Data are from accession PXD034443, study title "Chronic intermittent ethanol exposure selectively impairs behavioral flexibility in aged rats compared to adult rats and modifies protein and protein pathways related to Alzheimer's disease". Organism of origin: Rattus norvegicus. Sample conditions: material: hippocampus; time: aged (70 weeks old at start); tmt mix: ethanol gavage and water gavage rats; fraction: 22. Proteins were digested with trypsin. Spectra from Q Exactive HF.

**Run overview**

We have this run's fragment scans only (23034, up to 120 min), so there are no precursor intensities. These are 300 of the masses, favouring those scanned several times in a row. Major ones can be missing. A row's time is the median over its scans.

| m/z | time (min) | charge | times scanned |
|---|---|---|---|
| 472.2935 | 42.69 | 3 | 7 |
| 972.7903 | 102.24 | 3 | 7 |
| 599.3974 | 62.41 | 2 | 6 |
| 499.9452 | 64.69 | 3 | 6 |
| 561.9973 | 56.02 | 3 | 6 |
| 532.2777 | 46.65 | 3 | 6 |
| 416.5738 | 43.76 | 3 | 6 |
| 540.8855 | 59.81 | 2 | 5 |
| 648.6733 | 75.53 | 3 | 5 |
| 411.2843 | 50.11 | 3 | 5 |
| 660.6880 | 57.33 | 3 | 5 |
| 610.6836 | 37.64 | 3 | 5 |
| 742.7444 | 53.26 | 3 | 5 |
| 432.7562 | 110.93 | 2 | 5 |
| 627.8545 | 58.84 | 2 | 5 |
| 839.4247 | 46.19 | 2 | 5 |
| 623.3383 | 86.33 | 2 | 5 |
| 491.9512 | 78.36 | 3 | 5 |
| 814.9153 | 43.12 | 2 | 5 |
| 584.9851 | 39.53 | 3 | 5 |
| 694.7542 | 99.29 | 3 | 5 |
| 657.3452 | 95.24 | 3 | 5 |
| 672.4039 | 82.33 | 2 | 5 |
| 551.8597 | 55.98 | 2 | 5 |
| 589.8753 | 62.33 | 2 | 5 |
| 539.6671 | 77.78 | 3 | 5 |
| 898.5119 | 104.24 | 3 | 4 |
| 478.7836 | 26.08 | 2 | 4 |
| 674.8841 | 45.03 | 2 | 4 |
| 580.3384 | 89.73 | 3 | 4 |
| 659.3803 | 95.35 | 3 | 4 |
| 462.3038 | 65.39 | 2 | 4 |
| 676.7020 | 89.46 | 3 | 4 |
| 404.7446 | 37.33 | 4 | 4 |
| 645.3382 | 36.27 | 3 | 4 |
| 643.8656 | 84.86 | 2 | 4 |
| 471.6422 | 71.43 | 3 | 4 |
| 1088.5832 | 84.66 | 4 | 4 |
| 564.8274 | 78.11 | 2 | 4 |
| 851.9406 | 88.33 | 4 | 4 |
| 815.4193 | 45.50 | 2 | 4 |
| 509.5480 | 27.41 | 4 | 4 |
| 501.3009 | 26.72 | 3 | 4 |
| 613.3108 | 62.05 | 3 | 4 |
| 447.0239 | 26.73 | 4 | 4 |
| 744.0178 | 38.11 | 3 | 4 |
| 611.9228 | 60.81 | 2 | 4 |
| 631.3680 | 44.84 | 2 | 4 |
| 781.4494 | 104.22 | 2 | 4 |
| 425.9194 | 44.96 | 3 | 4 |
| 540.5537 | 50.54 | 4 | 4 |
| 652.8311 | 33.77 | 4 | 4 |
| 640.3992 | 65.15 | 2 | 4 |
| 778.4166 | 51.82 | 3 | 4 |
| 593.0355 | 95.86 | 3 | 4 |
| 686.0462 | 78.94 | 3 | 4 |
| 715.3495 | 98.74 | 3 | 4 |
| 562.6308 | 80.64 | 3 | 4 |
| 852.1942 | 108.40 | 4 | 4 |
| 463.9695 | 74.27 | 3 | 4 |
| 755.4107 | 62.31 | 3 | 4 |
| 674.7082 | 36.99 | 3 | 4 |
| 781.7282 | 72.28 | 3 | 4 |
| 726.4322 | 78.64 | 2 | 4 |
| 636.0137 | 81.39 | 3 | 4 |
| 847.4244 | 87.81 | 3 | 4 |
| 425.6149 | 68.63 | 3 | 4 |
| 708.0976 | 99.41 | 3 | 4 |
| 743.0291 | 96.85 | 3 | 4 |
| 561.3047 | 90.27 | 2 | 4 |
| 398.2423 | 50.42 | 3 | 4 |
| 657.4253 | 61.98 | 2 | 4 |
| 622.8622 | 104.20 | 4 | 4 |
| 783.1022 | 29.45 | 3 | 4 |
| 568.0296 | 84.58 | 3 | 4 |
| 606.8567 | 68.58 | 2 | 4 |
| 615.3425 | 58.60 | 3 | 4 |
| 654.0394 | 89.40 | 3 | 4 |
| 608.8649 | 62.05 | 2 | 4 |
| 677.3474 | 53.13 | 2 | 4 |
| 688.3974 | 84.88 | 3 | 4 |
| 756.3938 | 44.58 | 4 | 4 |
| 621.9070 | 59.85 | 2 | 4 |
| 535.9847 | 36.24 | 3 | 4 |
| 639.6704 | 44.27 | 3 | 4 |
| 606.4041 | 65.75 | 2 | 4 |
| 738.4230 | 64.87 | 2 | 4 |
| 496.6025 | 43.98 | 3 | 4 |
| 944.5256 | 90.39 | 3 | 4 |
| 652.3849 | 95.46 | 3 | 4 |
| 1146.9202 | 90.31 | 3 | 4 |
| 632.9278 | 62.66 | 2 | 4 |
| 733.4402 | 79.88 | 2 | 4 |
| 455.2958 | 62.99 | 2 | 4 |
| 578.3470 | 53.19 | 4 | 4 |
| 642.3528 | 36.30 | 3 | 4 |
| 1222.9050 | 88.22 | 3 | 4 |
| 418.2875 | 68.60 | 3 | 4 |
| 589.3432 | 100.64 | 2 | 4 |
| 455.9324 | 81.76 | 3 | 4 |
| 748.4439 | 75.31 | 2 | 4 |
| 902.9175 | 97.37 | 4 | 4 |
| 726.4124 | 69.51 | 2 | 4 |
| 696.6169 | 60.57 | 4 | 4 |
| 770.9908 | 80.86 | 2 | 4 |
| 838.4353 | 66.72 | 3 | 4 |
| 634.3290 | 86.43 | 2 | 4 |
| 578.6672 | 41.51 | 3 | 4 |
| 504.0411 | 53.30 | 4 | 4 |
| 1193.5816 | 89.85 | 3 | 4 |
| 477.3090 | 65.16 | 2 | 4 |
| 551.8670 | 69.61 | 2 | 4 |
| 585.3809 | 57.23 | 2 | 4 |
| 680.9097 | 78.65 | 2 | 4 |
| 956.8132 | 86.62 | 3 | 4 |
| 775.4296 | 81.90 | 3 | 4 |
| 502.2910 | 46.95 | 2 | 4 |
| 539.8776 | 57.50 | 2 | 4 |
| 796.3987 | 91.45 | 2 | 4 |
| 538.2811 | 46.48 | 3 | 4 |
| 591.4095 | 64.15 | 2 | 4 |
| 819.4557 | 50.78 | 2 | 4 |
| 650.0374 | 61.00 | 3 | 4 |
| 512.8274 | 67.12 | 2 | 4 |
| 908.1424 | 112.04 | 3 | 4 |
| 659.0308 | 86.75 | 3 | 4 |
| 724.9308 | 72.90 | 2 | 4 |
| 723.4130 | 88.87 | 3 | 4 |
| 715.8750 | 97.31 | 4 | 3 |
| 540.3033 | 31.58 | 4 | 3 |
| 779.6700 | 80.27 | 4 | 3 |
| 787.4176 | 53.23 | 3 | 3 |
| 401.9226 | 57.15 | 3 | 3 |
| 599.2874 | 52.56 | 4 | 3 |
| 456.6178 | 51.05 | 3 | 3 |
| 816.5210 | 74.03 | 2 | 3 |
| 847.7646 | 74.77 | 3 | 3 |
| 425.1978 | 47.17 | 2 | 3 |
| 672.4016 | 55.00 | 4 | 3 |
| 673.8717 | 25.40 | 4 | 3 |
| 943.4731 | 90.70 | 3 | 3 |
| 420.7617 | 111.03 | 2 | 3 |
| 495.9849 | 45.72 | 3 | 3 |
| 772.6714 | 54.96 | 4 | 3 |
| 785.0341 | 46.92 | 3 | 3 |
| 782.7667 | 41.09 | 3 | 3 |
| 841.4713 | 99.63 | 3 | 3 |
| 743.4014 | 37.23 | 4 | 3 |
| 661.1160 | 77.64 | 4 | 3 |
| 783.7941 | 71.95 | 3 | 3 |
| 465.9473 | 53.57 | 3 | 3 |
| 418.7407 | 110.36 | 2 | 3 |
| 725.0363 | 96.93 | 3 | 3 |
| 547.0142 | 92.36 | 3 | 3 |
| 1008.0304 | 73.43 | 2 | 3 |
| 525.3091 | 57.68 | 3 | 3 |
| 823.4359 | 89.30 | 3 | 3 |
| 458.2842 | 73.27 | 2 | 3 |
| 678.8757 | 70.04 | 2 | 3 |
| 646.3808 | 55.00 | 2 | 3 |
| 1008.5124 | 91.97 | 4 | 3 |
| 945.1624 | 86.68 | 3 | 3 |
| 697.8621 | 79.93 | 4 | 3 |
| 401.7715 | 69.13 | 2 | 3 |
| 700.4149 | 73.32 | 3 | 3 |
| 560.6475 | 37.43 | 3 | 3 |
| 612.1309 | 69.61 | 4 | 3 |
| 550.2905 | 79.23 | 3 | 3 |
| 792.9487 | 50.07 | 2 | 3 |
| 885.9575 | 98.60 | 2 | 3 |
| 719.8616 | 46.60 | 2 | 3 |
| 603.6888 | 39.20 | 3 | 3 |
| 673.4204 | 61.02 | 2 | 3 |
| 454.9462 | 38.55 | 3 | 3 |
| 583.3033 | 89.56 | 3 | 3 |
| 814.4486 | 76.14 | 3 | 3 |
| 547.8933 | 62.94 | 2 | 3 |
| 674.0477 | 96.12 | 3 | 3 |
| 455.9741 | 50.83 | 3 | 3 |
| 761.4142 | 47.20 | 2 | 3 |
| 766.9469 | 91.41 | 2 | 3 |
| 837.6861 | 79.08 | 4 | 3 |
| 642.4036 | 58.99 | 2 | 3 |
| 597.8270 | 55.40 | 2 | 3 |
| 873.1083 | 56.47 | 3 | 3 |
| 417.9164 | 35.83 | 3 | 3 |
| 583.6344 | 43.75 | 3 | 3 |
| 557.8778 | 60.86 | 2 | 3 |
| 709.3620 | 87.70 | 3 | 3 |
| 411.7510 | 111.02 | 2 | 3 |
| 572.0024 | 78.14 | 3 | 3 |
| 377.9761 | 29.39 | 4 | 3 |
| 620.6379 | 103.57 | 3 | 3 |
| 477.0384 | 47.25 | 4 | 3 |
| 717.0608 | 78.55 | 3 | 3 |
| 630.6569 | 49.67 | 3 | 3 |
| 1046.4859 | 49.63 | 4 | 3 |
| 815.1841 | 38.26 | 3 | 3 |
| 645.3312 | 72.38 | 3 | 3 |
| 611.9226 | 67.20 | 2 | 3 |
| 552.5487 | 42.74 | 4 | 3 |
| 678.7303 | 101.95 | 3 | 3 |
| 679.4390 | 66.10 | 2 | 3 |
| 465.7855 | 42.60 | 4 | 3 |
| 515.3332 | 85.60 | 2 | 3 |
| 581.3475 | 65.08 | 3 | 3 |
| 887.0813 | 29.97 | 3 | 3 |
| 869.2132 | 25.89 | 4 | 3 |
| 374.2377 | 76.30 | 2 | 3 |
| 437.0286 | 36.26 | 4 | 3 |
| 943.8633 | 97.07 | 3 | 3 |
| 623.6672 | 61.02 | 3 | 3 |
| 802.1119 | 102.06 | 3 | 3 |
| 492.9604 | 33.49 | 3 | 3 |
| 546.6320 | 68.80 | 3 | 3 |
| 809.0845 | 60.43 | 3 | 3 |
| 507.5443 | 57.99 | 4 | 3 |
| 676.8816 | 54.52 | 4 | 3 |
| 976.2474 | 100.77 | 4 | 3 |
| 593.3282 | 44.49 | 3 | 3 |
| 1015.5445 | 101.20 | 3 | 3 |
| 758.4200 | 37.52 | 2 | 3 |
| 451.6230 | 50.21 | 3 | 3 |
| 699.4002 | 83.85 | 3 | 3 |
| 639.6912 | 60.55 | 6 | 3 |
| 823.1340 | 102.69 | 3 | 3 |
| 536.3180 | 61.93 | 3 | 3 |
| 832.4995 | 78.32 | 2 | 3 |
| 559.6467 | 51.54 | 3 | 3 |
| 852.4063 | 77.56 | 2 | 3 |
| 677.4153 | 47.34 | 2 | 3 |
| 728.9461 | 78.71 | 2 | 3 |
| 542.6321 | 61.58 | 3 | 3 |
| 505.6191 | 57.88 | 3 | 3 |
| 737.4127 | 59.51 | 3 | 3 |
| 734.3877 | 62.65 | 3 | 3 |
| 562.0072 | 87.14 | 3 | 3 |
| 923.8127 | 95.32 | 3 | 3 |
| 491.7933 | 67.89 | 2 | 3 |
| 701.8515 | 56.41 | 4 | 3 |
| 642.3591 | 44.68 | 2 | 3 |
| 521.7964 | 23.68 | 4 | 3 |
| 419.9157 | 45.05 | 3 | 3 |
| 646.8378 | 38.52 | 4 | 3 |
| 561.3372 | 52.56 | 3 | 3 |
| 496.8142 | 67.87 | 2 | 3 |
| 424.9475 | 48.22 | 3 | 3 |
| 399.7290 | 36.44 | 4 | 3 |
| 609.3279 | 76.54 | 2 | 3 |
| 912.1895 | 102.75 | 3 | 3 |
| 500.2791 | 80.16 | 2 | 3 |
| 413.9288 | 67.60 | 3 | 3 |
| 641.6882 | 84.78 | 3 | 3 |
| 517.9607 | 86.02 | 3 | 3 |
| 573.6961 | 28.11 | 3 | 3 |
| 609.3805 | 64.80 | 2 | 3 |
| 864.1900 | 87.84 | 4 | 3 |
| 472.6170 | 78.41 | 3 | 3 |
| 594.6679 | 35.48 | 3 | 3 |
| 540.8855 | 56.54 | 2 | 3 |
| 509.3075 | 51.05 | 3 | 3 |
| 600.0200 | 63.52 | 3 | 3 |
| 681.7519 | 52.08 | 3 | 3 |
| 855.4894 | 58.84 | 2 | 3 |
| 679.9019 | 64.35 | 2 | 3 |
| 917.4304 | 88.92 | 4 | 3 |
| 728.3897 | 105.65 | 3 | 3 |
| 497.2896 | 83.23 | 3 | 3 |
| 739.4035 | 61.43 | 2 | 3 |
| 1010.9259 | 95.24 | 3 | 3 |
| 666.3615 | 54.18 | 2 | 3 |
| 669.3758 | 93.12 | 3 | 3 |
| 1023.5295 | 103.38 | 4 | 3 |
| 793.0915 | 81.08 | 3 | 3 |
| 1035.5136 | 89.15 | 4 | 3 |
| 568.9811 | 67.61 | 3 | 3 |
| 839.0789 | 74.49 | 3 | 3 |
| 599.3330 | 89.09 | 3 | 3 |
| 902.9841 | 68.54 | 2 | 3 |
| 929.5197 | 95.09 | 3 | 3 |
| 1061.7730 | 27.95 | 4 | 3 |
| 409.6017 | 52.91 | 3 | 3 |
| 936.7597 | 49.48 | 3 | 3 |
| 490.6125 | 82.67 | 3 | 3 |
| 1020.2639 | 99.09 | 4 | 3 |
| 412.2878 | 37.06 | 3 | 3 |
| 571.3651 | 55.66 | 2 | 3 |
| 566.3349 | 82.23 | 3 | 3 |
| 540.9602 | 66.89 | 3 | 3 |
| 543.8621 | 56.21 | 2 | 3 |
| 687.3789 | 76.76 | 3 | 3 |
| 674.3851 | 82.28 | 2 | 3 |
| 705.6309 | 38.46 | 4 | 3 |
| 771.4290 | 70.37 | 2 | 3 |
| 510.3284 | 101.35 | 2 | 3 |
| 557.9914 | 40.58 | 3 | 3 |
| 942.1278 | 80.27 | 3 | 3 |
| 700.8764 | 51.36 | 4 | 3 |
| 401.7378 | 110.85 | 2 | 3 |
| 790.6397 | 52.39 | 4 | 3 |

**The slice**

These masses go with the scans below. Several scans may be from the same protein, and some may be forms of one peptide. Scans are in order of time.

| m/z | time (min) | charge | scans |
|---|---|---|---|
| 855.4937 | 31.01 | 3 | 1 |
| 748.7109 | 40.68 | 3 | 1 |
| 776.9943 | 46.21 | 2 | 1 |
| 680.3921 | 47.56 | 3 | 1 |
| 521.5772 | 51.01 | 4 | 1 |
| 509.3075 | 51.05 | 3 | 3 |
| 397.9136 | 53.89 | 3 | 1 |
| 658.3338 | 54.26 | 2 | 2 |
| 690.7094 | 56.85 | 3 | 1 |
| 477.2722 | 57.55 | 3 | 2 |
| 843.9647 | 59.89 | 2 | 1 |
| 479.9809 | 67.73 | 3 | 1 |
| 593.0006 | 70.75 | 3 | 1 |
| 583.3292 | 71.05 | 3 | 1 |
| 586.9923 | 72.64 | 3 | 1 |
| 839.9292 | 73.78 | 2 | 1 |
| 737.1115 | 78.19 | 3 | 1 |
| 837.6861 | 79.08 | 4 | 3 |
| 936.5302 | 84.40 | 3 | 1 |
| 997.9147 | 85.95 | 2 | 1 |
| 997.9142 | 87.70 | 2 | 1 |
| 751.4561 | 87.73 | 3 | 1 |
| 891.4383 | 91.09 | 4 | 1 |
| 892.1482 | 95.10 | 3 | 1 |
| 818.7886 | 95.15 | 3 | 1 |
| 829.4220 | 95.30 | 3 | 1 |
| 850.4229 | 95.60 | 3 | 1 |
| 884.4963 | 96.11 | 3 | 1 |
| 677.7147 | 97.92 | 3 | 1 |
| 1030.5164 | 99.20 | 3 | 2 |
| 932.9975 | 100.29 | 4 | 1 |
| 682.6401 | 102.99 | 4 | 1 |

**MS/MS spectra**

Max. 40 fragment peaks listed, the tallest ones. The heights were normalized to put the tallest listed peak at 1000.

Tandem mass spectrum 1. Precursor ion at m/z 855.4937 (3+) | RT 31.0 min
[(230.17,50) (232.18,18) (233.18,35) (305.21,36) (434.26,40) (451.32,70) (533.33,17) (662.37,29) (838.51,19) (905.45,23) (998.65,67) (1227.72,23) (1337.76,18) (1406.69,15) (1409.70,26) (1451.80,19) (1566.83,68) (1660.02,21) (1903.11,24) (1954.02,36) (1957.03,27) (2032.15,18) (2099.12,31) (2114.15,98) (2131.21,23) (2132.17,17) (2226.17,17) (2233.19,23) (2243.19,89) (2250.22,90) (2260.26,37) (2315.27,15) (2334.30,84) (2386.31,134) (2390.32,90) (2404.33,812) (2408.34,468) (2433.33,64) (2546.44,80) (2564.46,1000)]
Sequences that fit:
1) (tmtpro)-EVENEK(tmtpro)NDK(tmtpro)DK(tmtpro), good, 90%
Source protein: ERC protein 2 (Erc2, Q8K3M6) (or a close relative)
Explained peaks:
305.21 whole tag
434.26 b1
451.32 y1
533.33 b2
662.37 b3
905.45 b5
998.65 y3
1227.72 y5
1337.76 b6
1451.80 b7
1566.83 b8
1660.02 y6
1903.11 y8
2032.15 y9
2114.15 b10
2131.21 y10
2564.46 precursor

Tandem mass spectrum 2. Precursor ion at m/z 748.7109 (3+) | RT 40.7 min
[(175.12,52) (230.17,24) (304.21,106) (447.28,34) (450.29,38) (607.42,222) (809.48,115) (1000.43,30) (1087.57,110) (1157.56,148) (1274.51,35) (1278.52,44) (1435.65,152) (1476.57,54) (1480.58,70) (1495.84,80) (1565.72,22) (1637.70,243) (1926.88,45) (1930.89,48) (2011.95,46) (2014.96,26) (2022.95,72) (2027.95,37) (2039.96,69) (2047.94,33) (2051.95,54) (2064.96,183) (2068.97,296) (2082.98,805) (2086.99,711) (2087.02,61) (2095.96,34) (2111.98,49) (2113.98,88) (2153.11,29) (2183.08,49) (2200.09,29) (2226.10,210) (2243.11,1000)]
Sequences that fit:
1) (tmtpro)-TVGGIC(cam)QDYDSDK(tmtpro)R, carrying a sodium ion in place of a proton (+21.982 Da) at an undetermined site, tentative, 40%
Source protein: Copine-6 (Cpne6, A6KH05), if the peptide is right
Explained peaks:
175.12 y1
304.21 y2 2+
607.42 y2
809.48 y4
1087.57 y6
1157.56 b8
1435.65 b10
1637.70 b12

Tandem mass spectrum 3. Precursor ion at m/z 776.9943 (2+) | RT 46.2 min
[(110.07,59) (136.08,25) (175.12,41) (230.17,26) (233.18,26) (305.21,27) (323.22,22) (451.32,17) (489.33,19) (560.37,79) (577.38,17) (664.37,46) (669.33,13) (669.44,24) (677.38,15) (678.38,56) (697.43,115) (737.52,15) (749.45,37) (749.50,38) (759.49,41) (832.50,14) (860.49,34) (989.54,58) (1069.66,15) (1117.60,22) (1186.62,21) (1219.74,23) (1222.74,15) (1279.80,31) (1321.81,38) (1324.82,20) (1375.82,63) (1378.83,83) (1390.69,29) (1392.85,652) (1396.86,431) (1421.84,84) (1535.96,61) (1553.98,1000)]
Sequences that fit:
1) (tmtpro)-K(tmtpro)QFGPLVR, good, 90%
Source protein: V-type proton ATPase subunit C 1 (Atp6v1c1, Q5FVI6)
Explained peaks:
175.12 y1
305.21 whole tag
737.52 b1
1069.66 b4
1279.80 b6

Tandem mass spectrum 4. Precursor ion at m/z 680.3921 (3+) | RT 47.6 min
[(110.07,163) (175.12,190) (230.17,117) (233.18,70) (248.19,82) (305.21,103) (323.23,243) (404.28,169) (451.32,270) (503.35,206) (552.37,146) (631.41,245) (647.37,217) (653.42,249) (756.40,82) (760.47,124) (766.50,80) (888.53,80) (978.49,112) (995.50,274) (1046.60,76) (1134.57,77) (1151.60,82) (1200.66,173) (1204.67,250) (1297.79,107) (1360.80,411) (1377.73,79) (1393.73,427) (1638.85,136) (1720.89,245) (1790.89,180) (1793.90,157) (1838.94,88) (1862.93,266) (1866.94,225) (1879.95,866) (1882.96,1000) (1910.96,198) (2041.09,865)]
Sequences that fit:
1) (tmtpro)-VVQQQQEEITTK(tmtpro), good, 90%
Source protein: Integrator complex subunit 4 (Ints4, A0ABK0M8R3)
Explained peaks:
305.21 whole tag
404.28 b1
451.32 y1
503.35 b2
552.37 y2
631.41 b3
653.42 y3
766.50 y4

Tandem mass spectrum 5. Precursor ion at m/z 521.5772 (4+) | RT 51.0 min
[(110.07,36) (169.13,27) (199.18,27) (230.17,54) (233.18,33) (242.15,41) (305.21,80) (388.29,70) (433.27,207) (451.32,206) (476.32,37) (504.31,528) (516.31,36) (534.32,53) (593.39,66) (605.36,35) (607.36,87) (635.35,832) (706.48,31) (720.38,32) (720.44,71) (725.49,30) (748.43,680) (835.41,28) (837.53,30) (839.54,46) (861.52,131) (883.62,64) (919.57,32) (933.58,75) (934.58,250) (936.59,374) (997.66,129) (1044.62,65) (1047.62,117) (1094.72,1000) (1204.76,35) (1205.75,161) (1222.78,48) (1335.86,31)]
Sequences that fit:
1) (tmtpro)-QAMLLQPNK(tmtpro)K(tmtpro), firm, 99%
Source protein: V-type proton ATPase subunit C 1 (Atp6v1c1, Q5FVI6)
Explained peaks:
242.15 int LQ
305.21 whole tag
433.27 b1
451.32 y1
476.32 a2
504.31 b2
607.36 a3
635.35 b3
720.44 a4
748.43 b4
861.52 b5
883.62 y2
997.66 y3
1094.72 y4
1205.75 y5-NH3
1222.78 y5
1335.86 y6

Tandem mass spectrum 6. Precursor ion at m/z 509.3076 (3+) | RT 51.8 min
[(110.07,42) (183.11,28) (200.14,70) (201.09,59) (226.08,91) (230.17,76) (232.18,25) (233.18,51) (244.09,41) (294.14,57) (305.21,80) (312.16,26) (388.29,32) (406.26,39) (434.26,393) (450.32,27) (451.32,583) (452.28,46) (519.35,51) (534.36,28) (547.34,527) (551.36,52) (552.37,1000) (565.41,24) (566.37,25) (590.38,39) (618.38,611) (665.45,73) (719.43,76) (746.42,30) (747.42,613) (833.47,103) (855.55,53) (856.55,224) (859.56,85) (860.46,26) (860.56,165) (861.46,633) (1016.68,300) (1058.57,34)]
Sequences that fit:
1) (tmtpro)-EIAENITK(tmtpro), firm, 99%
Source protein: Arginine--tRNA ligase, cytoplasmic (Rars1, P40329)
Explained peaks:
201.09 int AE
226.08 int EN-H2O
244.09 int EN
305.21 whole tag
406.26 a1
434.26 b1
451.32 y1
519.35 a2
534.36 y2-H2O
547.34 b2
552.37 y2
590.38 a3
618.38 b3
665.45 y3
719.43 a4
747.42 b4
833.47 a5
861.46 b5
1058.57 b7-NH3

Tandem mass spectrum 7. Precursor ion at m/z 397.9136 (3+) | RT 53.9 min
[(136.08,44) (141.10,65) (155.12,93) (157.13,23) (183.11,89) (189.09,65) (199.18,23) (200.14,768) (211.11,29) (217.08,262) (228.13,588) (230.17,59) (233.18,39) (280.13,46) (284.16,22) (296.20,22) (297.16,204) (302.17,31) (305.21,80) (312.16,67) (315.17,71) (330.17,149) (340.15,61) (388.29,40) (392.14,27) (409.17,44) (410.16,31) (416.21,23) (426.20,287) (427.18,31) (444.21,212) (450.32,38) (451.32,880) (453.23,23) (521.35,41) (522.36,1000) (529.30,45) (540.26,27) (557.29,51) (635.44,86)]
Sequences that fit:
1) NISEIIAK(tmtpro), firm, 99%
Source protein: V-type proton ATPase subunit C 1 (Atp6v1c1, Q5FVI6)
Explained peaks:
189.09 int SE-CO
200.14 a2
211.11 b2-NH3
217.08 int SE
228.13 b2
297.16 b3-H2O
305.21 whole tag
312.16 int ISE-H2O
315.17 b3
330.17 int ISE
416.21 a4
426.20 b4-H2O
427.18 b4-NH3
444.21 b4
451.32 y1
522.36 y2
529.30 a5
540.26 b5-NH3
557.29 b5
635.44 y3

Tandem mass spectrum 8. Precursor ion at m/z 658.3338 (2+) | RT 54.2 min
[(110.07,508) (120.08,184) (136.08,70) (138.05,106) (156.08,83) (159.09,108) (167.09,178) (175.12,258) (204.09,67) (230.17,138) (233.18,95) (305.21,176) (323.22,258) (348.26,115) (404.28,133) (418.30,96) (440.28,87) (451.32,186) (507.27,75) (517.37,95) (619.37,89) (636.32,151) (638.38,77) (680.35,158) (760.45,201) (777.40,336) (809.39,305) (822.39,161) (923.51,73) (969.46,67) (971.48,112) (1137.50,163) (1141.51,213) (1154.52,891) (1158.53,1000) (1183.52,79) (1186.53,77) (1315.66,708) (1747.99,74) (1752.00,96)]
Sequences that fit:
1) (tmtpro)-SDEWFATR, firm, 99%
Source protein: Glyoxalase domain-containing protein 4 (Glod4, Q5I0D1)
Explained peaks:
120.08 F immonium
159.09 W immonium
175.12 y1
305.21 whole tag
507.27 b2
636.32 b3
680.35 y5
809.39 y6
822.39 b4
969.46 b5
1315.66 precursor

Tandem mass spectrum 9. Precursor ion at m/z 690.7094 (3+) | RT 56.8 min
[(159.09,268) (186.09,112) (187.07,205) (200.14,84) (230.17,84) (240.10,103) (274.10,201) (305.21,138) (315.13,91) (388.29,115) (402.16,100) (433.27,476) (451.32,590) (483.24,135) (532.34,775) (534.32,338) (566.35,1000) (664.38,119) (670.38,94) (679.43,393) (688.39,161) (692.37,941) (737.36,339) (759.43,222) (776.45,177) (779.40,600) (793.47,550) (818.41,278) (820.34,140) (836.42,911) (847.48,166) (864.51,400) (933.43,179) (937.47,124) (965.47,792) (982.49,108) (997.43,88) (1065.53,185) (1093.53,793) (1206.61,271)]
Sequences that fit:
1) (tmtpro)-QVC(cam)SGEQLANLDK(tmtpro), firm, 99%
Source protein: Exocyst complex component 5 (Exoc5, P97878)
Explained peaks:
186.09 int AN
187.07 int GE
274.10 int SGE
305.21 whole tag
315.13 int GEQ
402.16 int SGEQ
433.27 b1
451.32 y1
532.34 b2
566.35 y2
664.38 a3
679.43 y3
692.37 b3
776.45 y4-NH3
779.40 b4
793.47 y4
818.41 b5-H2O
836.42 b5
847.48 y5-NH3
864.51 y5
937.47 a6
965.47 b6
1065.53 a7
1093.53 b7
1206.61 b8

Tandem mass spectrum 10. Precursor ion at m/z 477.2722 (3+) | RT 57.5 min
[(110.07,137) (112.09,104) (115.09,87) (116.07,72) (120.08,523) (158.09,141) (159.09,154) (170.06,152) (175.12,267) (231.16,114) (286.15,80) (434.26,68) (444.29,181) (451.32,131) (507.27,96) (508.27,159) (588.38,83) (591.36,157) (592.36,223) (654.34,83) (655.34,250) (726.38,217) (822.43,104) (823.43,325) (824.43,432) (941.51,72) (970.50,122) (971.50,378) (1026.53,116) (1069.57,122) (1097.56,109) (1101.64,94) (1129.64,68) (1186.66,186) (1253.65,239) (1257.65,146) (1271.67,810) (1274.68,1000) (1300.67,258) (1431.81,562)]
Sequences that fit:
1) (tmtpro)-RFPAFGFGAR, firm, 99%
Source protein: Copine-6 (Cpne6, A6KH05)
Explained peaks:
112.09 R-NH3 immonium
120.08 F immonium
158.09 y1-NH3
175.12 y1
231.16 b1 2+
286.15 y3-NH3
507.27 y5
591.36 b2-NH3
654.34 y6
822.43 y8

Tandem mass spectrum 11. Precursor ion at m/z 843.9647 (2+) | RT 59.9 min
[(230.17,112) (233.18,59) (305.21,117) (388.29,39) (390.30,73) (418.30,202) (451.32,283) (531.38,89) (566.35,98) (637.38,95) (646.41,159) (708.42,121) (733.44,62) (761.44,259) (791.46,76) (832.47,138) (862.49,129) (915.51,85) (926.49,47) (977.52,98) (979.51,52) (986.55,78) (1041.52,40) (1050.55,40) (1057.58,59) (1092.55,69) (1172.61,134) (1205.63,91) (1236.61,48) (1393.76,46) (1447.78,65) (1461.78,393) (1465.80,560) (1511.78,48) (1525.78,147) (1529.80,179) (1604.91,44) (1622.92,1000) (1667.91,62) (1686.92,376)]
Sequences that fit:
1) (tmtpro)-LLDDAM(ox)AADK(tmtpro), firm, 99%
Source protein: Glyoxalase domain-containing protein 4 (Glod4, Q5I0D1)
Explained peaks:
305.21 whole tag
390.30 a1
418.30 b1
451.32 y1
531.38 b2
566.35 y2
637.38 y3
646.41 b3
708.42 y4
733.44 a4
761.44 b4
791.46 y5-CH4SO
832.47 b5
862.49 y6-CH4SO
915.51 b6-CH4SO
926.49 y6
977.52 y7-CH4SO
979.51 b6
986.55 b7-CH4SO
1041.52 y7
1050.55 b7
1057.58 b8-CH4SO
1092.55 y8-CH4SO
1172.61 b9-CH4SO
1205.63 y9-CH4SO
1236.61 b9
1686.92 precursor

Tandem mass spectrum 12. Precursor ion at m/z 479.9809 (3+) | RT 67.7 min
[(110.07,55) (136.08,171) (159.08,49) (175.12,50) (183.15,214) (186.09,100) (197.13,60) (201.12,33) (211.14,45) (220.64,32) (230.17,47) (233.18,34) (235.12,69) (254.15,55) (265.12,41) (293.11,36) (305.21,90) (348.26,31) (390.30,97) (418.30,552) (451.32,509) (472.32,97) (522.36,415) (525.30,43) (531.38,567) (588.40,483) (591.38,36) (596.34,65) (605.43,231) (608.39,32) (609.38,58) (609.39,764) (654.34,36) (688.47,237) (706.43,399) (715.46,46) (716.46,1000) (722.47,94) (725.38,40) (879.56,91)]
Sequences that fit:
1) (tmtpro)-LLGQISAK(tmtpro), firm, 99%
Source protein: VIP peptides (Vip, P01283)
Explained peaks:
159.08 int SA
186.09 int GQ
201.12 int IS
305.21 whole tag
390.30 a1
418.30 b1
451.32 y1
522.36 y2
531.38 b2
588.40 b3
591.38 y3-H2O
609.39 y3
688.47 a4
716.46 b4
722.47 y4

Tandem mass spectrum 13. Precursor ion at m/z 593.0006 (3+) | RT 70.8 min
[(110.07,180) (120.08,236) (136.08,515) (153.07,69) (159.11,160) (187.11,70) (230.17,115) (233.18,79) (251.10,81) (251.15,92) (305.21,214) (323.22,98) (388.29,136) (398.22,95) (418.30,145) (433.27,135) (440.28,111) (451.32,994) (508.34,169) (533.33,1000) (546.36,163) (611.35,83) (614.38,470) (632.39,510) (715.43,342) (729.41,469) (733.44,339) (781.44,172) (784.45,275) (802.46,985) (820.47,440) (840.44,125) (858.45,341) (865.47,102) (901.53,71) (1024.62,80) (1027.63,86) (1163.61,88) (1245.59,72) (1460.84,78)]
Sequences that fit:
1) (tmtpro)-LDVTSVEDYK(tmtpro), firm, 99%
Source protein: T-complex protein 1 subunit epsilon (Cct5, Q68FQ0)
Explained peaks:
136.08 Y immonium
159.11 int SV-CO
187.11 int SV
305.21 whole tag
418.30 b1
451.32 y1
533.33 b2
614.38 y2
632.39 b3
715.43 b4-H2O
729.41 y3
733.44 b4
802.46 b5-H2O
820.47 b5
840.44 y4-H2O
858.45 y4
901.53 b6-H2O
1163.61 b8

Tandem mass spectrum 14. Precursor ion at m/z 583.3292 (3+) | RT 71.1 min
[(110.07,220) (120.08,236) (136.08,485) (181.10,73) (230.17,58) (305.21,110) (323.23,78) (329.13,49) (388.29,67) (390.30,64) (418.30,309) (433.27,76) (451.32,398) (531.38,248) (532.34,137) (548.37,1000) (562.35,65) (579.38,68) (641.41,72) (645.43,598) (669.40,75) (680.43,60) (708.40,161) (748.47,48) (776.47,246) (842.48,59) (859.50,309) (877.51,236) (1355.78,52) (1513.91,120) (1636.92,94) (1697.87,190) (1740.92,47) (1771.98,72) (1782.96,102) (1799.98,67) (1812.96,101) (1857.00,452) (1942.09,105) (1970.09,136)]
Sequences that fit:
1) (tmtpro)-LINMTYC(cam)PK(tmtpro), firm, 99%
Source protein: MAP kinase-activating death domain protein (Madd, O08873)
Explained peaks:
136.08 Y immonium
305.21 whole tag
390.30 a1
418.30 b1
451.32 y1
531.38 b2
548.37 y2
645.43 b3
708.40 y3
748.47 a4
776.47 b4
859.50 b5-H2O
877.51 b5

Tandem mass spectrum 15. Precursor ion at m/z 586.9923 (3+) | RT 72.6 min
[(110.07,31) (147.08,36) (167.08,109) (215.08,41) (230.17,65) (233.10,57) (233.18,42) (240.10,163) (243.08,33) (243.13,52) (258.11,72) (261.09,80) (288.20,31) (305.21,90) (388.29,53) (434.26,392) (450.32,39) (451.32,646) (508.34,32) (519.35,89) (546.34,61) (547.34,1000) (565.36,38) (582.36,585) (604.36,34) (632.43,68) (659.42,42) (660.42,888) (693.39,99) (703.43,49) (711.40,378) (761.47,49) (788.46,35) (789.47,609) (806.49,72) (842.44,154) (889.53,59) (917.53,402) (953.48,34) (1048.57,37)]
Sequences that fit:
1) (tmtpro)-EIIEQMEMK(tmtpro), firm, 99%
Source protein: Exocyst complex component 5 (Exoc5, P97878)
Explained peaks:
233.10 int ME-CO
240.10 int EQ-H2O
243.08 int ME-H2O
243.13 int IE
258.11 int EQ
261.09 int ME
305.21 whole tag
434.26 b1
451.32 y1
519.35 a2
547.34 b2
582.36 y2
632.43 a3
660.42 b3
693.39 y3-H2O
711.40 y3
761.47 a4
789.47 b4
842.44 y4
889.53 a5
917.53 b5
953.48 y5-NH3
1048.57 b6

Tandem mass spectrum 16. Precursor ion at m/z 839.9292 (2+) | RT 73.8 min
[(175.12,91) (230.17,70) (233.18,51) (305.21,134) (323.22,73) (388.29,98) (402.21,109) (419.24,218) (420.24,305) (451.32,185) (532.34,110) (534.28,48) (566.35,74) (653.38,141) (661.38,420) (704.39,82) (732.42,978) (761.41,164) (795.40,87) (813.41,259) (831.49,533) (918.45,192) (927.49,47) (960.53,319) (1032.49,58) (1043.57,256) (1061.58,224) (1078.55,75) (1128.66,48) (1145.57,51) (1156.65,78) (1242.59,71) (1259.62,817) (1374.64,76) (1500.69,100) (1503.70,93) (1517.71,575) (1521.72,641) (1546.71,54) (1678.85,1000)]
Sequences that fit:
1) (tmtpro)-N(deam)NLNPSWEPFR, firm, 99%
Source protein: Copine-6 (Cpne6, A6KH05)
Explained peaks:
175.12 y1
305.21 whole tag
402.21 y3-NH3
419.24 y3
420.24 b1
534.28 b2
761.41 b4
918.45 y7
927.49 b6-H2O
1032.49 y8
1145.57 y9
1259.62 y10
1678.85 precursor

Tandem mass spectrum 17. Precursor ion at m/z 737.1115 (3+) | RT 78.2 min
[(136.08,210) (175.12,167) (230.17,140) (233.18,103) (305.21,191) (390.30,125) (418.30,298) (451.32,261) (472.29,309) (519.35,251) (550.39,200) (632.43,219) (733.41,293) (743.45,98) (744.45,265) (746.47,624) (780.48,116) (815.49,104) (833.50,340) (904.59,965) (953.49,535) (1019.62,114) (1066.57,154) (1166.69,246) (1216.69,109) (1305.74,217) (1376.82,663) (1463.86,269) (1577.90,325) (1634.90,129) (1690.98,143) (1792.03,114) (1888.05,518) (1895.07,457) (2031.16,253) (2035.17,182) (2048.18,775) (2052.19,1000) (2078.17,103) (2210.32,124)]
Sequences that fit:
1) (tmtpro)-LTLNSPIFDK(tmtpro)PLSR, firm, 99%
Source protein: ubiquitinyl hydrolase 1 (Usp11, A0A8L2QN44)
Explained peaks:
175.12 y1
305.21 whole tag
390.30 a1
418.30 b1
472.29 y4
519.35 b2
632.43 b3
815.49 b5-H2O
833.50 b5
904.59 y5
1019.62 y6
1166.69 y7
1305.74 b9
1376.82 y9
1463.86 y10
1577.90 y11
1690.98 y12
1792.03 y13

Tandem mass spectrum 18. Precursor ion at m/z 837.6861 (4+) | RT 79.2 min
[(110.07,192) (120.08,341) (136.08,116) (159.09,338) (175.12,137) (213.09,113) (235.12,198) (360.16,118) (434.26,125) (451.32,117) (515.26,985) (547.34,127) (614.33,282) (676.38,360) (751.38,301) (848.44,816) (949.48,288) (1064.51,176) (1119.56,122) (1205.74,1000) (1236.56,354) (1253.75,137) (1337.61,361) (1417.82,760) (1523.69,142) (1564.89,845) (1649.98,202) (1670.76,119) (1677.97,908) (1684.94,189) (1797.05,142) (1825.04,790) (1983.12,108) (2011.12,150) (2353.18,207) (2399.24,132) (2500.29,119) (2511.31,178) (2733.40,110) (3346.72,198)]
Sequences that fit:
1) (tmtpro)-EIEPK(tmtpro)PDFIFWTGDDTPHVPNER, firm, 99%
Source protein: Acid sphingomyelinase-like phosphodiesterase (Smpdl3b, Q4V7D9)
Explained peaks:
110.07 H immonium
120.08 F immonium
159.09 W immonium
175.12 y1
213.09 int PD
235.12 int PH
360.16 int PDF
434.26 b1
515.26 y4
547.34 b2
614.33 y5
676.38 b3
751.38 y6
848.44 y7
949.48 y8
1064.51 y9
1205.74 b5
1236.56 y11
1337.61 y12
1417.82 b7
1523.69 y13
1564.89 b8
1649.98 a9
1670.76 y14
1677.97 b9
1797.05 a10
1825.04 b10
1983.12 a11
2011.12 b11
2399.24 b15
2500.29 b16

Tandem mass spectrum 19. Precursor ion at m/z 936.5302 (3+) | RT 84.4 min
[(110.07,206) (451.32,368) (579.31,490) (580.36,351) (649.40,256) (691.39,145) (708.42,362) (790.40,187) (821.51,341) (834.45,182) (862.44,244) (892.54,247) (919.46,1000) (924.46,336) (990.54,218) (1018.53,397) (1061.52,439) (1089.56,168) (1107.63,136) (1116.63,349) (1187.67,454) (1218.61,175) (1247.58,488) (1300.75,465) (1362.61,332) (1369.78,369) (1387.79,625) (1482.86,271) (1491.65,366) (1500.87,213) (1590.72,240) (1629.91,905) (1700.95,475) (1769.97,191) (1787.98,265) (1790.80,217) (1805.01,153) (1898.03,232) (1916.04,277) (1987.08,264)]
Sequences that fit:
1) (tmtpro)-RLEGQVEALSLEASQALQEK(tmtpro), firm, 99%
Source protein: Golgin A3 (Golga3, D3ZLD5)
Explained peaks:
451.32 y1
580.36 y2
691.39 y3-NH3
708.42 y3
821.51 y4
892.54 y5
1107.63 y7
1116.63 b7
1187.67 b8
1300.75 b9
1369.78 b10-H2O
1387.79 b10
1482.86 b11-H2O
1500.87 b11
1629.91 b12
1700.95 b13
1769.97 b14-H2O
1787.98 b14
1898.03 b15-H2O
1916.04 b15
1987.08 b16

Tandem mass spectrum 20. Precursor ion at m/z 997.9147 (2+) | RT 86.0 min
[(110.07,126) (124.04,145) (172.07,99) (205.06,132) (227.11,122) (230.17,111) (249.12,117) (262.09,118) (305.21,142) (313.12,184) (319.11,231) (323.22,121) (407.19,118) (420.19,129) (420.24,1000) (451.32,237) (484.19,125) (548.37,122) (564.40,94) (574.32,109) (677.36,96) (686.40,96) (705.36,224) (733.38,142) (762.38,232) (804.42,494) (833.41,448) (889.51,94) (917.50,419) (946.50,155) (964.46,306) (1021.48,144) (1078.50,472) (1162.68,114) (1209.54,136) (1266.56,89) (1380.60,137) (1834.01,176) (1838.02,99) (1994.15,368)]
Sequences that fit:
1) (tmtpro)-DPGMGAMGGMGGGMGGGM(ox)F, firm, 99%
Source protein: 60 kDa heat shock protein, mitochondrial (Hspd1, P63039)
Explained peaks:
172.07 int GGG
205.06 int GM(ox)
249.12 y2-CH4SO
262.09 int GGM(ox)
305.21 whole tag
313.12 y2
319.11 int GGGM(ox)
420.19 y5-CH4SO
420.24 b1
484.19 y5
574.32 b3
677.36 a4
705.36 b4
762.38 b5
833.41 b6
964.46 b7
1021.48 b8
1078.50 b9
1209.54 b10
1266.56 b11
1380.60 b13

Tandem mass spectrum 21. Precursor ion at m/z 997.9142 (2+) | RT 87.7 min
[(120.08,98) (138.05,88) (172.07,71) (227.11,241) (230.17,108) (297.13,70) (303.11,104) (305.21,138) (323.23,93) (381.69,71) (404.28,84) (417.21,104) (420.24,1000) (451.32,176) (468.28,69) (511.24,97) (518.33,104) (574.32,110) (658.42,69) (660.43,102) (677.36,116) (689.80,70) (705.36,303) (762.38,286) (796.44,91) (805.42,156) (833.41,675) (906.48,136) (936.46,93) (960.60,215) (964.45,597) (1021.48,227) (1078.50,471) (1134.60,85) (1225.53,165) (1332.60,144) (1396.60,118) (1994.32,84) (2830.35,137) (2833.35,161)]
The same precursor as scan 20, but 2 min later. A modification may sit on another residue here, which would move the fragments between the two sites. Recurring here: that scan's b1, b3, b4, b5, b6, b7, b8 and b9.
Sequences that fit:
1) (tmtpro)-DPGMGAMGGM(ox)GGGMGGGMF, firm, 99%
Source protein: 60 kDa heat shock protein, mitochondrial (Hspd1, P63039)
Explained peaks:
120.08 F immonium
172.07 int GGG
297.13 y2
303.11 int GGGM
305.21 whole tag
420.24 b1
574.32 b3
677.36 a4
705.36 b4
762.38 b5
805.42 a6
833.41 b6
936.46 a7
964.45 b7
1021.48 b8
1078.50 b9
1225.53 b10
1332.60 b13-CH4SO
1396.60 b13

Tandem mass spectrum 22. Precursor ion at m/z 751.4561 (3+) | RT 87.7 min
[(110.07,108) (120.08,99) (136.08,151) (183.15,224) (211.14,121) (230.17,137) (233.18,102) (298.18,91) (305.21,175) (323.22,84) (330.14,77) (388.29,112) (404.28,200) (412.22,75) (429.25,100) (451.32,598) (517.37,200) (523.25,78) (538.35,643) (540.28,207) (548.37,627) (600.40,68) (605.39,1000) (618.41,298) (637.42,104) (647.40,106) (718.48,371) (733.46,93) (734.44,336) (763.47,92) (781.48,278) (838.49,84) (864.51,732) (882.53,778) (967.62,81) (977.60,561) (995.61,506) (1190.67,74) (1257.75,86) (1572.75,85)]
Sequences that fit:
1) (tmtpro)-VLTYTIPISNQLGPK(tmtpro), firm, 99%
Source protein: Protein Aster-A (Gramd1a, Q3KR56)
Explained peaks:
136.08 Y immonium
183.15 int IP-CO
211.14 int IP
298.18 int PIS
305.21 whole tag
330.14 int SNQ
404.28 b1
412.22 int PISN
451.32 y1
517.37 b2
540.28 int PISNQ
548.37 y2
600.40 b3-H2O
605.39 y3
618.41 b3
718.48 y4
763.47 b4-H2O
781.48 b4
864.51 b5-H2O
882.53 b5
967.62 a6
977.60 b6-H2O
995.61 b6
1257.75 y9

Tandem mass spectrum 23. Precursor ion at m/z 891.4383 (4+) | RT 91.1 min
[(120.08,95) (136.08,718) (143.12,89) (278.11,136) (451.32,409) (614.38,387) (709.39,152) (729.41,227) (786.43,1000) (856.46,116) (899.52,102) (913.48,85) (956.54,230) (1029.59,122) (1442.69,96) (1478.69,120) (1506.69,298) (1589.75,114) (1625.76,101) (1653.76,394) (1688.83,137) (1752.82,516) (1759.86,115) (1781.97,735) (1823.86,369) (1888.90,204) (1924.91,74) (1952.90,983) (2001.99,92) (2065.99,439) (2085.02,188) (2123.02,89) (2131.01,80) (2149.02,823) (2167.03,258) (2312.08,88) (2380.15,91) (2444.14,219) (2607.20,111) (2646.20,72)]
Sequences that fit:
1) (tmtpro)-TM(ox)VGFGPEDDHFVAELTYNYGIGDYK(tmtpro), firm, 99%
Source protein: Glyoxalase domain-containing protein 4 (Glod4, Q5I0D1)
Explained peaks:
120.08 F immonium
136.08 Y immonium
278.11 int YN
451.32 y1
614.38 y2
709.39 b4
729.41 y3
786.43 y4
856.46 b5
899.52 y5
913.48 b6
956.54 y6
1442.69 b11-CH4SO
1478.69 a11
1506.69 b11
1589.75 b12-CH4SO
1625.76 a12
1653.76 b12
1688.83 b13-CH4SO
1752.82 b13
1759.86 b14-CH4SO
1823.86 b14
1888.90 b15-CH4SO
1924.91 a15
1952.90 b15
2001.99 b16-CH4SO
2065.99 b16
2149.02 b17-H2O
2167.03 b17
2312.08 b18-H2O
2380.15 b19-CH4SO
2444.14 b19
2607.20 b20
2646.20 b21-H2O

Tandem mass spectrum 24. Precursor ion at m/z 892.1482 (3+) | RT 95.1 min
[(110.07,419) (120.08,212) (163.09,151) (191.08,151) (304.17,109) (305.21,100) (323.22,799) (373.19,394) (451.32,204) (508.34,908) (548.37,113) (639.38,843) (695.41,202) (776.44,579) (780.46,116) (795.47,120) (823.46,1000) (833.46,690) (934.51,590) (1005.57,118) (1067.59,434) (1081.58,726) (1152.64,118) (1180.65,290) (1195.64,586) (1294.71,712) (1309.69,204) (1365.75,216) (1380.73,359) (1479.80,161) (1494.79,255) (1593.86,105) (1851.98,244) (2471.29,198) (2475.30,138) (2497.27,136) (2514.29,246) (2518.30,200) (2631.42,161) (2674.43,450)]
Sequences that fit: none found

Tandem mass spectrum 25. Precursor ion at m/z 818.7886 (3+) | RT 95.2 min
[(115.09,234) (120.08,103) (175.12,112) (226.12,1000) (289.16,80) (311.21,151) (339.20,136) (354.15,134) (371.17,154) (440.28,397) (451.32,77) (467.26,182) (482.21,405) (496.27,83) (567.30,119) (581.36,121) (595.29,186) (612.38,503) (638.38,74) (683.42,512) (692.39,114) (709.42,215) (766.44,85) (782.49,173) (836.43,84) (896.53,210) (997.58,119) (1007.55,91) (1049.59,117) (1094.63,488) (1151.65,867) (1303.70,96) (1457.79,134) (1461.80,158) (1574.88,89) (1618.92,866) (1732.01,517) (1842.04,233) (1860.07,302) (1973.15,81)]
Sequences that fit:
1) (tmtpro)-C(cam)LPQIQ(-nh3)LYGPTNVAPIINR, tentative, 40%
2) (tmtpro)-C(cam)LPQ(-nh3)IQLYGPTNVAPIINR, speculative, 30%
Source protein: Copine-6 (Cpne6, A6KH05), if the peptide is right
Explained peaks for the leading candidate:
175.12 y1
289.16 y2
339.20 int LPQ
612.38 y5
683.42 y6
782.49 y7
896.53 y8
997.58 y9
1094.63 y10
1151.65 y11
1303.70 b8
1457.79 b10

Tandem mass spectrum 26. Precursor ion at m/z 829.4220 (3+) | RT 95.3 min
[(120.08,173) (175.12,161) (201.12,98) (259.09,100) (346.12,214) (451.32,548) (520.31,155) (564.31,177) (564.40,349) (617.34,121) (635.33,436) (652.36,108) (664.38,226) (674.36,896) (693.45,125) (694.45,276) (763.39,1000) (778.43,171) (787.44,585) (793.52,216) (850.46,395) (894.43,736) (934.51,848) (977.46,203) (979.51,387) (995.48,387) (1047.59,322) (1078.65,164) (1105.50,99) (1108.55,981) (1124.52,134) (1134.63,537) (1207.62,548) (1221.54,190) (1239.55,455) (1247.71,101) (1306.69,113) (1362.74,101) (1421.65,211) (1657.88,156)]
Sequences that fit:
1) (tmtpro)-SQDQMTEDLSLFLGNNTIR, firm, 99%
Source protein: Zinc finger CCCH domain-containing protein 14 (Zc3h14, Q7TMD5)
Explained peaks:
120.08 F immonium
175.12 y1
201.12 int LS
346.12 int TED
520.31 b2
617.34 y5
635.33 b3
674.36 y6
763.39 b4
787.44 y7
894.43 b5
934.51 y8
977.46 b6-H2O
995.48 b6
1047.59 y9
1124.52 b7
1134.63 y10
1221.54 b8-H2O
1239.55 b8
1247.71 y11
1362.74 y12
1421.65 b10-H2O

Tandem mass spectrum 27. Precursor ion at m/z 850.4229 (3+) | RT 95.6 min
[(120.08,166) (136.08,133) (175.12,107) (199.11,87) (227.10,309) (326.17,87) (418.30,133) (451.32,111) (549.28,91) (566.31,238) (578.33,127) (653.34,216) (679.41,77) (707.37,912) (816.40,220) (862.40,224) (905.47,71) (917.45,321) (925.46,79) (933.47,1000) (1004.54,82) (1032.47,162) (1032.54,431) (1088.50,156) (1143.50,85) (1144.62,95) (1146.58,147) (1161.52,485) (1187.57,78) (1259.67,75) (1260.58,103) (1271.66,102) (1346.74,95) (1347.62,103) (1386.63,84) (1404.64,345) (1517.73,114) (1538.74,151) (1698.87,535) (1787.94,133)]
Sequences that fit:
1) (tmtpro)-LC(cam)EPEVLGSVEDTYSPFFR, firm, 99%
Source protein: Zinc finger CCCH domain-containing protein 14 (Zc3h14, Q7TMD5)
Explained peaks:
120.08 F immonium
136.08 Y immonium
175.12 y1
199.11 int EP-CO
227.10 int EP
326.17 int PEV
418.30 b1
549.28 y4-NH3
566.31 y4
578.33 b2
653.34 y5
707.37 b3
816.40 y6
905.47 a5
917.45 y7
933.47 b5
1004.54 a6
1032.47 y8
1032.54 b6
1143.50 y9-H2O
1161.52 y9
1260.58 y10
1271.66 b9-H2O
1347.62 y11
1386.63 y12-H2O
1404.64 y12
1517.73 y13

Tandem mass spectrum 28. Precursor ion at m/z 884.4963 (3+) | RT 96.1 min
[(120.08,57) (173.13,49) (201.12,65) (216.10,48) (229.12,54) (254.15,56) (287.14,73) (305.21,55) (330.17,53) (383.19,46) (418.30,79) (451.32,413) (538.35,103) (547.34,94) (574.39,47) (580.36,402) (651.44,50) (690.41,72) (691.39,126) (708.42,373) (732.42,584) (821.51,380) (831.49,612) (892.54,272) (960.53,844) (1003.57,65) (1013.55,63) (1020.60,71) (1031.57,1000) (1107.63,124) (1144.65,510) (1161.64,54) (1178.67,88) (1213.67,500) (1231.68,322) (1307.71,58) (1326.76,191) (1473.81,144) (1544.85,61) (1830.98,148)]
Relative to scan 19, this peptide measures about 156.10 Da lighter. Recurring here: scan 19's y1, y2, y3, y4, y5 and y7. Shifted by that mass: that scan's b7 to 960.53 (b6 here), b8 to 1031.57 (b7 here), b9 to 1144.65 (b8 here), b10 to 1231.68 (b9 here), b12 to 1473.81 (b11 here).
Sequences that fit:
1) (tmtpro)-LEGQVEALSLEASQALQEK(tmtpro), firm, 99%
Source protein: Golgin A3 (Golga3, D3ZLD5)
Explained peaks:
173.13 int LS-CO
201.12 int LS
216.10 int SQ
229.12 int VE
287.14 int ASQ
305.21 whole tag
330.17 int SLE
418.30 b1
451.32 y1
547.34 b2
580.36 y2
690.41 y3-H2O
691.39 y3-NH3
708.42 y3
732.42 b4
821.51 y4
831.49 b5
892.54 y5
960.53 b6
1003.57 y6-NH3
1013.55 b7-H2O
1020.60 y6
1031.57 b7
1107.63 y7
1144.65 b8
1161.64 y8-NH3
1178.67 y8
1213.67 b9-H2O
1231.68 b9
1307.71 y9
1326.76 b10-H2O
1473.81 b11
1544.85 b12
1830.98 b15

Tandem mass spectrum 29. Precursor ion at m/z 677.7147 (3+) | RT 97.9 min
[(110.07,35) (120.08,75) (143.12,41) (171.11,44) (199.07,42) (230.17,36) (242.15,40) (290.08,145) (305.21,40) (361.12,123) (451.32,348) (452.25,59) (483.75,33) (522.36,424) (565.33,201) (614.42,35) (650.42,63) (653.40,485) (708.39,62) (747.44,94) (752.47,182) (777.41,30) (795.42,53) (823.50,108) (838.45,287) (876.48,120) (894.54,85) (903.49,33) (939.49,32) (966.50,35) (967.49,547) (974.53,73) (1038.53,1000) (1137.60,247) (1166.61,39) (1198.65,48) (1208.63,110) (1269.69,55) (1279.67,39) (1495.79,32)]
Sequences that fit:
1) (tmtpro)-M(ox)LLC(cam)EAVAAVMAK(tmtpro), firm, 99%
Source protein: Arginine--tRNA ligase, cytoplasmic (Rars1, P40329)
Explained peaks:
143.12 int AV-CO
171.11 int AV
242.15 int AVA
290.08 int C(cam)E
305.21 whole tag
361.12 int C(cam)EA
451.32 y1
452.25 b1
522.36 y2
565.33 b2
614.42 b3-CH4SO
650.42 a3
653.40 y3
752.47 y4
823.50 y5
838.45 b4
894.54 y6
903.49 b5-CH4SO
939.49 a5
967.49 b5
974.53 b6-CH4SO
1038.53 b6
1137.60 b7
1208.63 b8
1279.67 b9

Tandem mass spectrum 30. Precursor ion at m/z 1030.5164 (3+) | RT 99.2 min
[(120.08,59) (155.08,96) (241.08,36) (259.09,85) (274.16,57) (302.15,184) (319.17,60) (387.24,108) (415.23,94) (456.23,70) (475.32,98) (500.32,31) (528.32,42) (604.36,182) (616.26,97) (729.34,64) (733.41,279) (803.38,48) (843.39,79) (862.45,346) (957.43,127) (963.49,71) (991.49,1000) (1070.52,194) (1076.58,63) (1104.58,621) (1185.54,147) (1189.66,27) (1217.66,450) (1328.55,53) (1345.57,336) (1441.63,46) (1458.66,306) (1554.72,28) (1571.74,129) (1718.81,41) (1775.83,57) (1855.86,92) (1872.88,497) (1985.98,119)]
Sequences that fit:
1) (tmtpro)-GIEEEEILPGFILC(cam)DLNNLC(cam)HSGR, firm, 99%
Source protein: G1 to S phase transition 1 (Gspt1, M0RC00)
Explained peaks:
120.08 F immonium
155.08 int PG
241.08 int EE-H2O
259.09 int EE
302.15 int PGF
319.17 y3
415.23 int LPGF
456.23 y4
475.32 b2
528.32 int PGFIL
604.36 b3
616.26 y5
729.34 y6
733.41 b4
843.39 y7
862.45 b5
957.43 y8
963.49 a6
991.49 b6
1070.52 y9
1076.58 a7
1104.58 b7
1185.54 y10
1189.66 a8
1217.66 b8
1328.55 y11-NH3
1345.57 y11
1441.63 y12-NH3
1458.66 y12
1554.72 y13-NH3
1571.74 y13
1718.81 y14
1775.83 y15
1855.86 y16-NH3
1872.88 y16
1985.98 y17

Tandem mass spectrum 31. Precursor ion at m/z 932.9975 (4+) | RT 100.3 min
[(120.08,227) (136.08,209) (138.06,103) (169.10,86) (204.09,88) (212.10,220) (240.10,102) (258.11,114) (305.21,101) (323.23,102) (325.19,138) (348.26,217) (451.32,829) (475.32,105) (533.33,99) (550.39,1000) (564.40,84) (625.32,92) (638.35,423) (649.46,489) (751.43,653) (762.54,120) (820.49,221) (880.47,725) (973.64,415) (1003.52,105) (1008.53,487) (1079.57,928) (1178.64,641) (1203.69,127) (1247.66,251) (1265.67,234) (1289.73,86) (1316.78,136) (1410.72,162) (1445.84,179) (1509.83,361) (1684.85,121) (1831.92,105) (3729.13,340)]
Sequences that fit:
1) (tmtpro)-DAFLEQAVSYQQFADNPAIIDDPNLVVK(tmtpro), firm, 99%
Source protein: phosphatidate phosphatase (Lpin1, A6HAS6)
Explained peaks:
120.08 F immonium
136.08 Y immonium
169.10 int PA
212.10 int NP
240.10 int EQ-H2O
258.11 int EQ
305.21 whole tag
325.19 int PNL
451.32 y1
550.39 y2
625.32 int PAIIDD
638.35 b3
649.46 y3
751.43 b4
762.54 y4
880.47 b5
973.64 y6
1008.53 b6
1079.57 b7
1178.64 b8
1203.69 y8
1247.66 b9-H2O
1265.67 b9
1316.78 y9
1410.72 b10-H2O
1684.85 b12
1831.92 b13

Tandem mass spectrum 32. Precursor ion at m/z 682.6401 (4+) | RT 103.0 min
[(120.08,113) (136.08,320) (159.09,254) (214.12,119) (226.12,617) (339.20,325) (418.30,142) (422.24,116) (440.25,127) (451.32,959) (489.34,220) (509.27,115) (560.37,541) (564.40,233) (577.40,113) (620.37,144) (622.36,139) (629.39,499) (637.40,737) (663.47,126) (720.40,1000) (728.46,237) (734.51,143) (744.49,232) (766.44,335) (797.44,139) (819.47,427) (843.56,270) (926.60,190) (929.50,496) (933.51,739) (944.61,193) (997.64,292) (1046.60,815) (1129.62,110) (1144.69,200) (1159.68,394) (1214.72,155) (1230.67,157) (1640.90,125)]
Sequences that fit:
1) (tmtpro)-LAAC(cam)VNLIPQITSIYEWK(tmtpro), firm, 99%
Source protein: Protein CutA (Cuta, Q6MGD0)
Explained peaks:
136.08 Y immonium
159.09 W immonium
214.12 int VN
226.12 int PQ
339.20 int IPQ
418.30 b1
440.25 int PQIT
451.32 y1
489.34 b2
560.37 b3
620.37 y2-NH3
637.40 y2
720.40 b4
766.44 y3
819.47 b5
929.50 y4
933.51 b6
1046.60 b7
1129.62 y6
1159.68 b8
1230.67 y7
Another precursor seems to contribute: (tmtpro)-IVQVVTAEAVAVLK(tmtpro), 3+, precursor 683.44. Ions: y2 564.40, y3 663.47, y4 734.51, b4 744.49, b5 843.56, b6 944.61, b8 1144.69

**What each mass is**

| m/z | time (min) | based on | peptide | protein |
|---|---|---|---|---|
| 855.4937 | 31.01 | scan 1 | (tmtpro)-EVENEK(tmtpro)NDK(tmtpro)DK(tmtpro) | Erc2 (or a close relative) |
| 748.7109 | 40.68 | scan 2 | (tmtpro)-TVGGIC(cam)QDYDSDK(tmtpro)R + a sodium ion in place of a proton (+21.982 Da) (site open) (only a guess) | Cpne6, if the peptide is right |
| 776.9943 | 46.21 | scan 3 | (tmtpro)-K(tmtpro)QFGPLVR | Atp6v1c1 |
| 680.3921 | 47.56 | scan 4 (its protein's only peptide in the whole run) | (tmtpro)-VVQQQQEEITTK(tmtpro) | Ints4 (rests on one peptide) |
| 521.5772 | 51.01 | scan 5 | (tmtpro)-QAMLLQPNK(tmtpro)K(tmtpro) | Atp6v1c1 |
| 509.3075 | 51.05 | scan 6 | (tmtpro)-EIAENITK(tmtpro) | Rars1 |
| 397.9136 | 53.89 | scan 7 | NISEIIAK(tmtpro) | Atp6v1c1 |
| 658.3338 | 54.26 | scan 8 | (tmtpro)-SDEWFATR | Glod4 |
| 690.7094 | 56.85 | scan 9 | (tmtpro)-QVC(cam)SGEQLANLDK(tmtpro) | Exoc5 |
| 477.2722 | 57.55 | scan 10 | (tmtpro)-RFPAFGFGAR | Cpne6 |
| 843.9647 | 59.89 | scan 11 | (tmtpro)-LLDDAM(ox)AADK(tmtpro) | Glod4 |
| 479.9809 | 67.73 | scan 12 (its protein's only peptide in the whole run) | (tmtpro)-LLGQISAK(tmtpro) | Vip (rests on one peptide) |
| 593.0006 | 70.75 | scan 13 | (tmtpro)-LDVTSVEDYK(tmtpro) | Cct5 |
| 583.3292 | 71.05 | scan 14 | (tmtpro)-LINMTYC(cam)PK(tmtpro) | Madd |
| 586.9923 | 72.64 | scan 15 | (tmtpro)-EIIEQMEMK(tmtpro) | Exoc5 |
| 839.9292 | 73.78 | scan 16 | (tmtpro)-N(deam)NLNPSWEPFR | Cpne6 |
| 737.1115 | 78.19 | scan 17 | (tmtpro)-LTLNSPIFDK(tmtpro)PLSR | Usp11 |
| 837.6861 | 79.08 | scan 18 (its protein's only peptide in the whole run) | (tmtpro)-EIEPK(tmtpro)PDFIFWTGDDTPHVPNER | Smpdl3b (rests on one peptide) |
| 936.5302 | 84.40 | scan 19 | (tmtpro)-RLEGQVEALSLEASQALQEK(tmtpro) | Golga3 |
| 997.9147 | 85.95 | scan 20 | (tmtpro)-DPGMGAMGGMGGGMGGGM(ox)F | Hspd1 |
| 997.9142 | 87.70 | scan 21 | (tmtpro)-DPGMGAMGGM(ox)GGGMGGGMF | Hspd1 |
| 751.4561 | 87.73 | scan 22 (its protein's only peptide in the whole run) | (tmtpro)-VLTYTIPISNQLGPK(tmtpro) | Gramd1a (rests on one peptide) |
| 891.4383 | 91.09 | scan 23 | (tmtpro)-TM(ox)VGFGPEDDHFVAELTYNYGIGDYK(tmtpro) | Glod4 |
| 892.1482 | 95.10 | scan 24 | unknown | - |
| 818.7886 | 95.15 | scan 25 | (tmtpro)-C(cam)LPQIQ(-nh3)LYGPTNVAPIINR (only a guess) | Cpne6, if the peptide is right |
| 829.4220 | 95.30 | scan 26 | (tmtpro)-SQDQMTEDLSLFLGNNTIR | Zc3h14 |
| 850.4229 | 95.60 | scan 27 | (tmtpro)-LC(cam)EPEVLGSVEDTYSPFFR | Zc3h14 |
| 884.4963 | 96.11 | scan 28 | (tmtpro)-LEGQVEALSLEASQALQEK(tmtpro) | Golga3 |
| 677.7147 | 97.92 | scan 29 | (tmtpro)-M(ox)LLC(cam)EAVAAVMAK(tmtpro) | Rars1 |
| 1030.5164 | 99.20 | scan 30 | (tmtpro)-GIEEEEILPGFILC(cam)DLNNLC(cam)HSGR | Gspt1 |
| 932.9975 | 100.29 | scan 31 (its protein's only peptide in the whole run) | (tmtpro)-DAFLEQAVSYQQFADNPAIIDDPNLVVK(tmtpro) | Lpin1 (rests on one peptide) |
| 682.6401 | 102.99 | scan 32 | (tmtpro)-LAAC(cam)VNLIPQITSIYEWK(tmtpro) | Cuta |

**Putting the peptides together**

- Scans 3, 5 and 7: 3 peptides of V-type proton ATPase subunit C 1 (Atp6v1c1, Q5FVI6). These scans cover residues 120-127, 274-281 and 317-326 of its 382 residues.
- Scans 6 and 29: 2 peptides of Arginine--tRNA ligase, cytoplasmic (Rars1, P40329). These scans cover residues 136-143 and 635-647 of its 660 residues.
- Scans 8, 11 and 23: 3 peptides of Glyoxalase domain-containing protein 4 (Glod4, Q5I0D1). These scans cover residues 56-81 and 274-291 of its 298 residues.
- Scans 9 and 15: 2 peptides of Exocyst complex component 5 (Exoc5, P97878). These scans cover residues 523-531 and 673-685 of its 708 residues.
- Scans 10 and 16: 2 peptides of Copine-6 (Cpne6, A6KH05). These scans cover residues 198-208 and 356-365 of its 557 residues. Scans 2 and 25 may belong here too.
- Scans 19 and 28: 2 peptides of Golgin A3 (Golga3, D3ZLD5). These scans cover residues 412-431 of its 1487 residues.
- Scans 26 and 27: 2 peptides of Zinc finger CCCH domain-containing protein 14 (Zc3h14, Q7TMD5). These scans cover residues 43-61 and 260-278 of its 736 residues.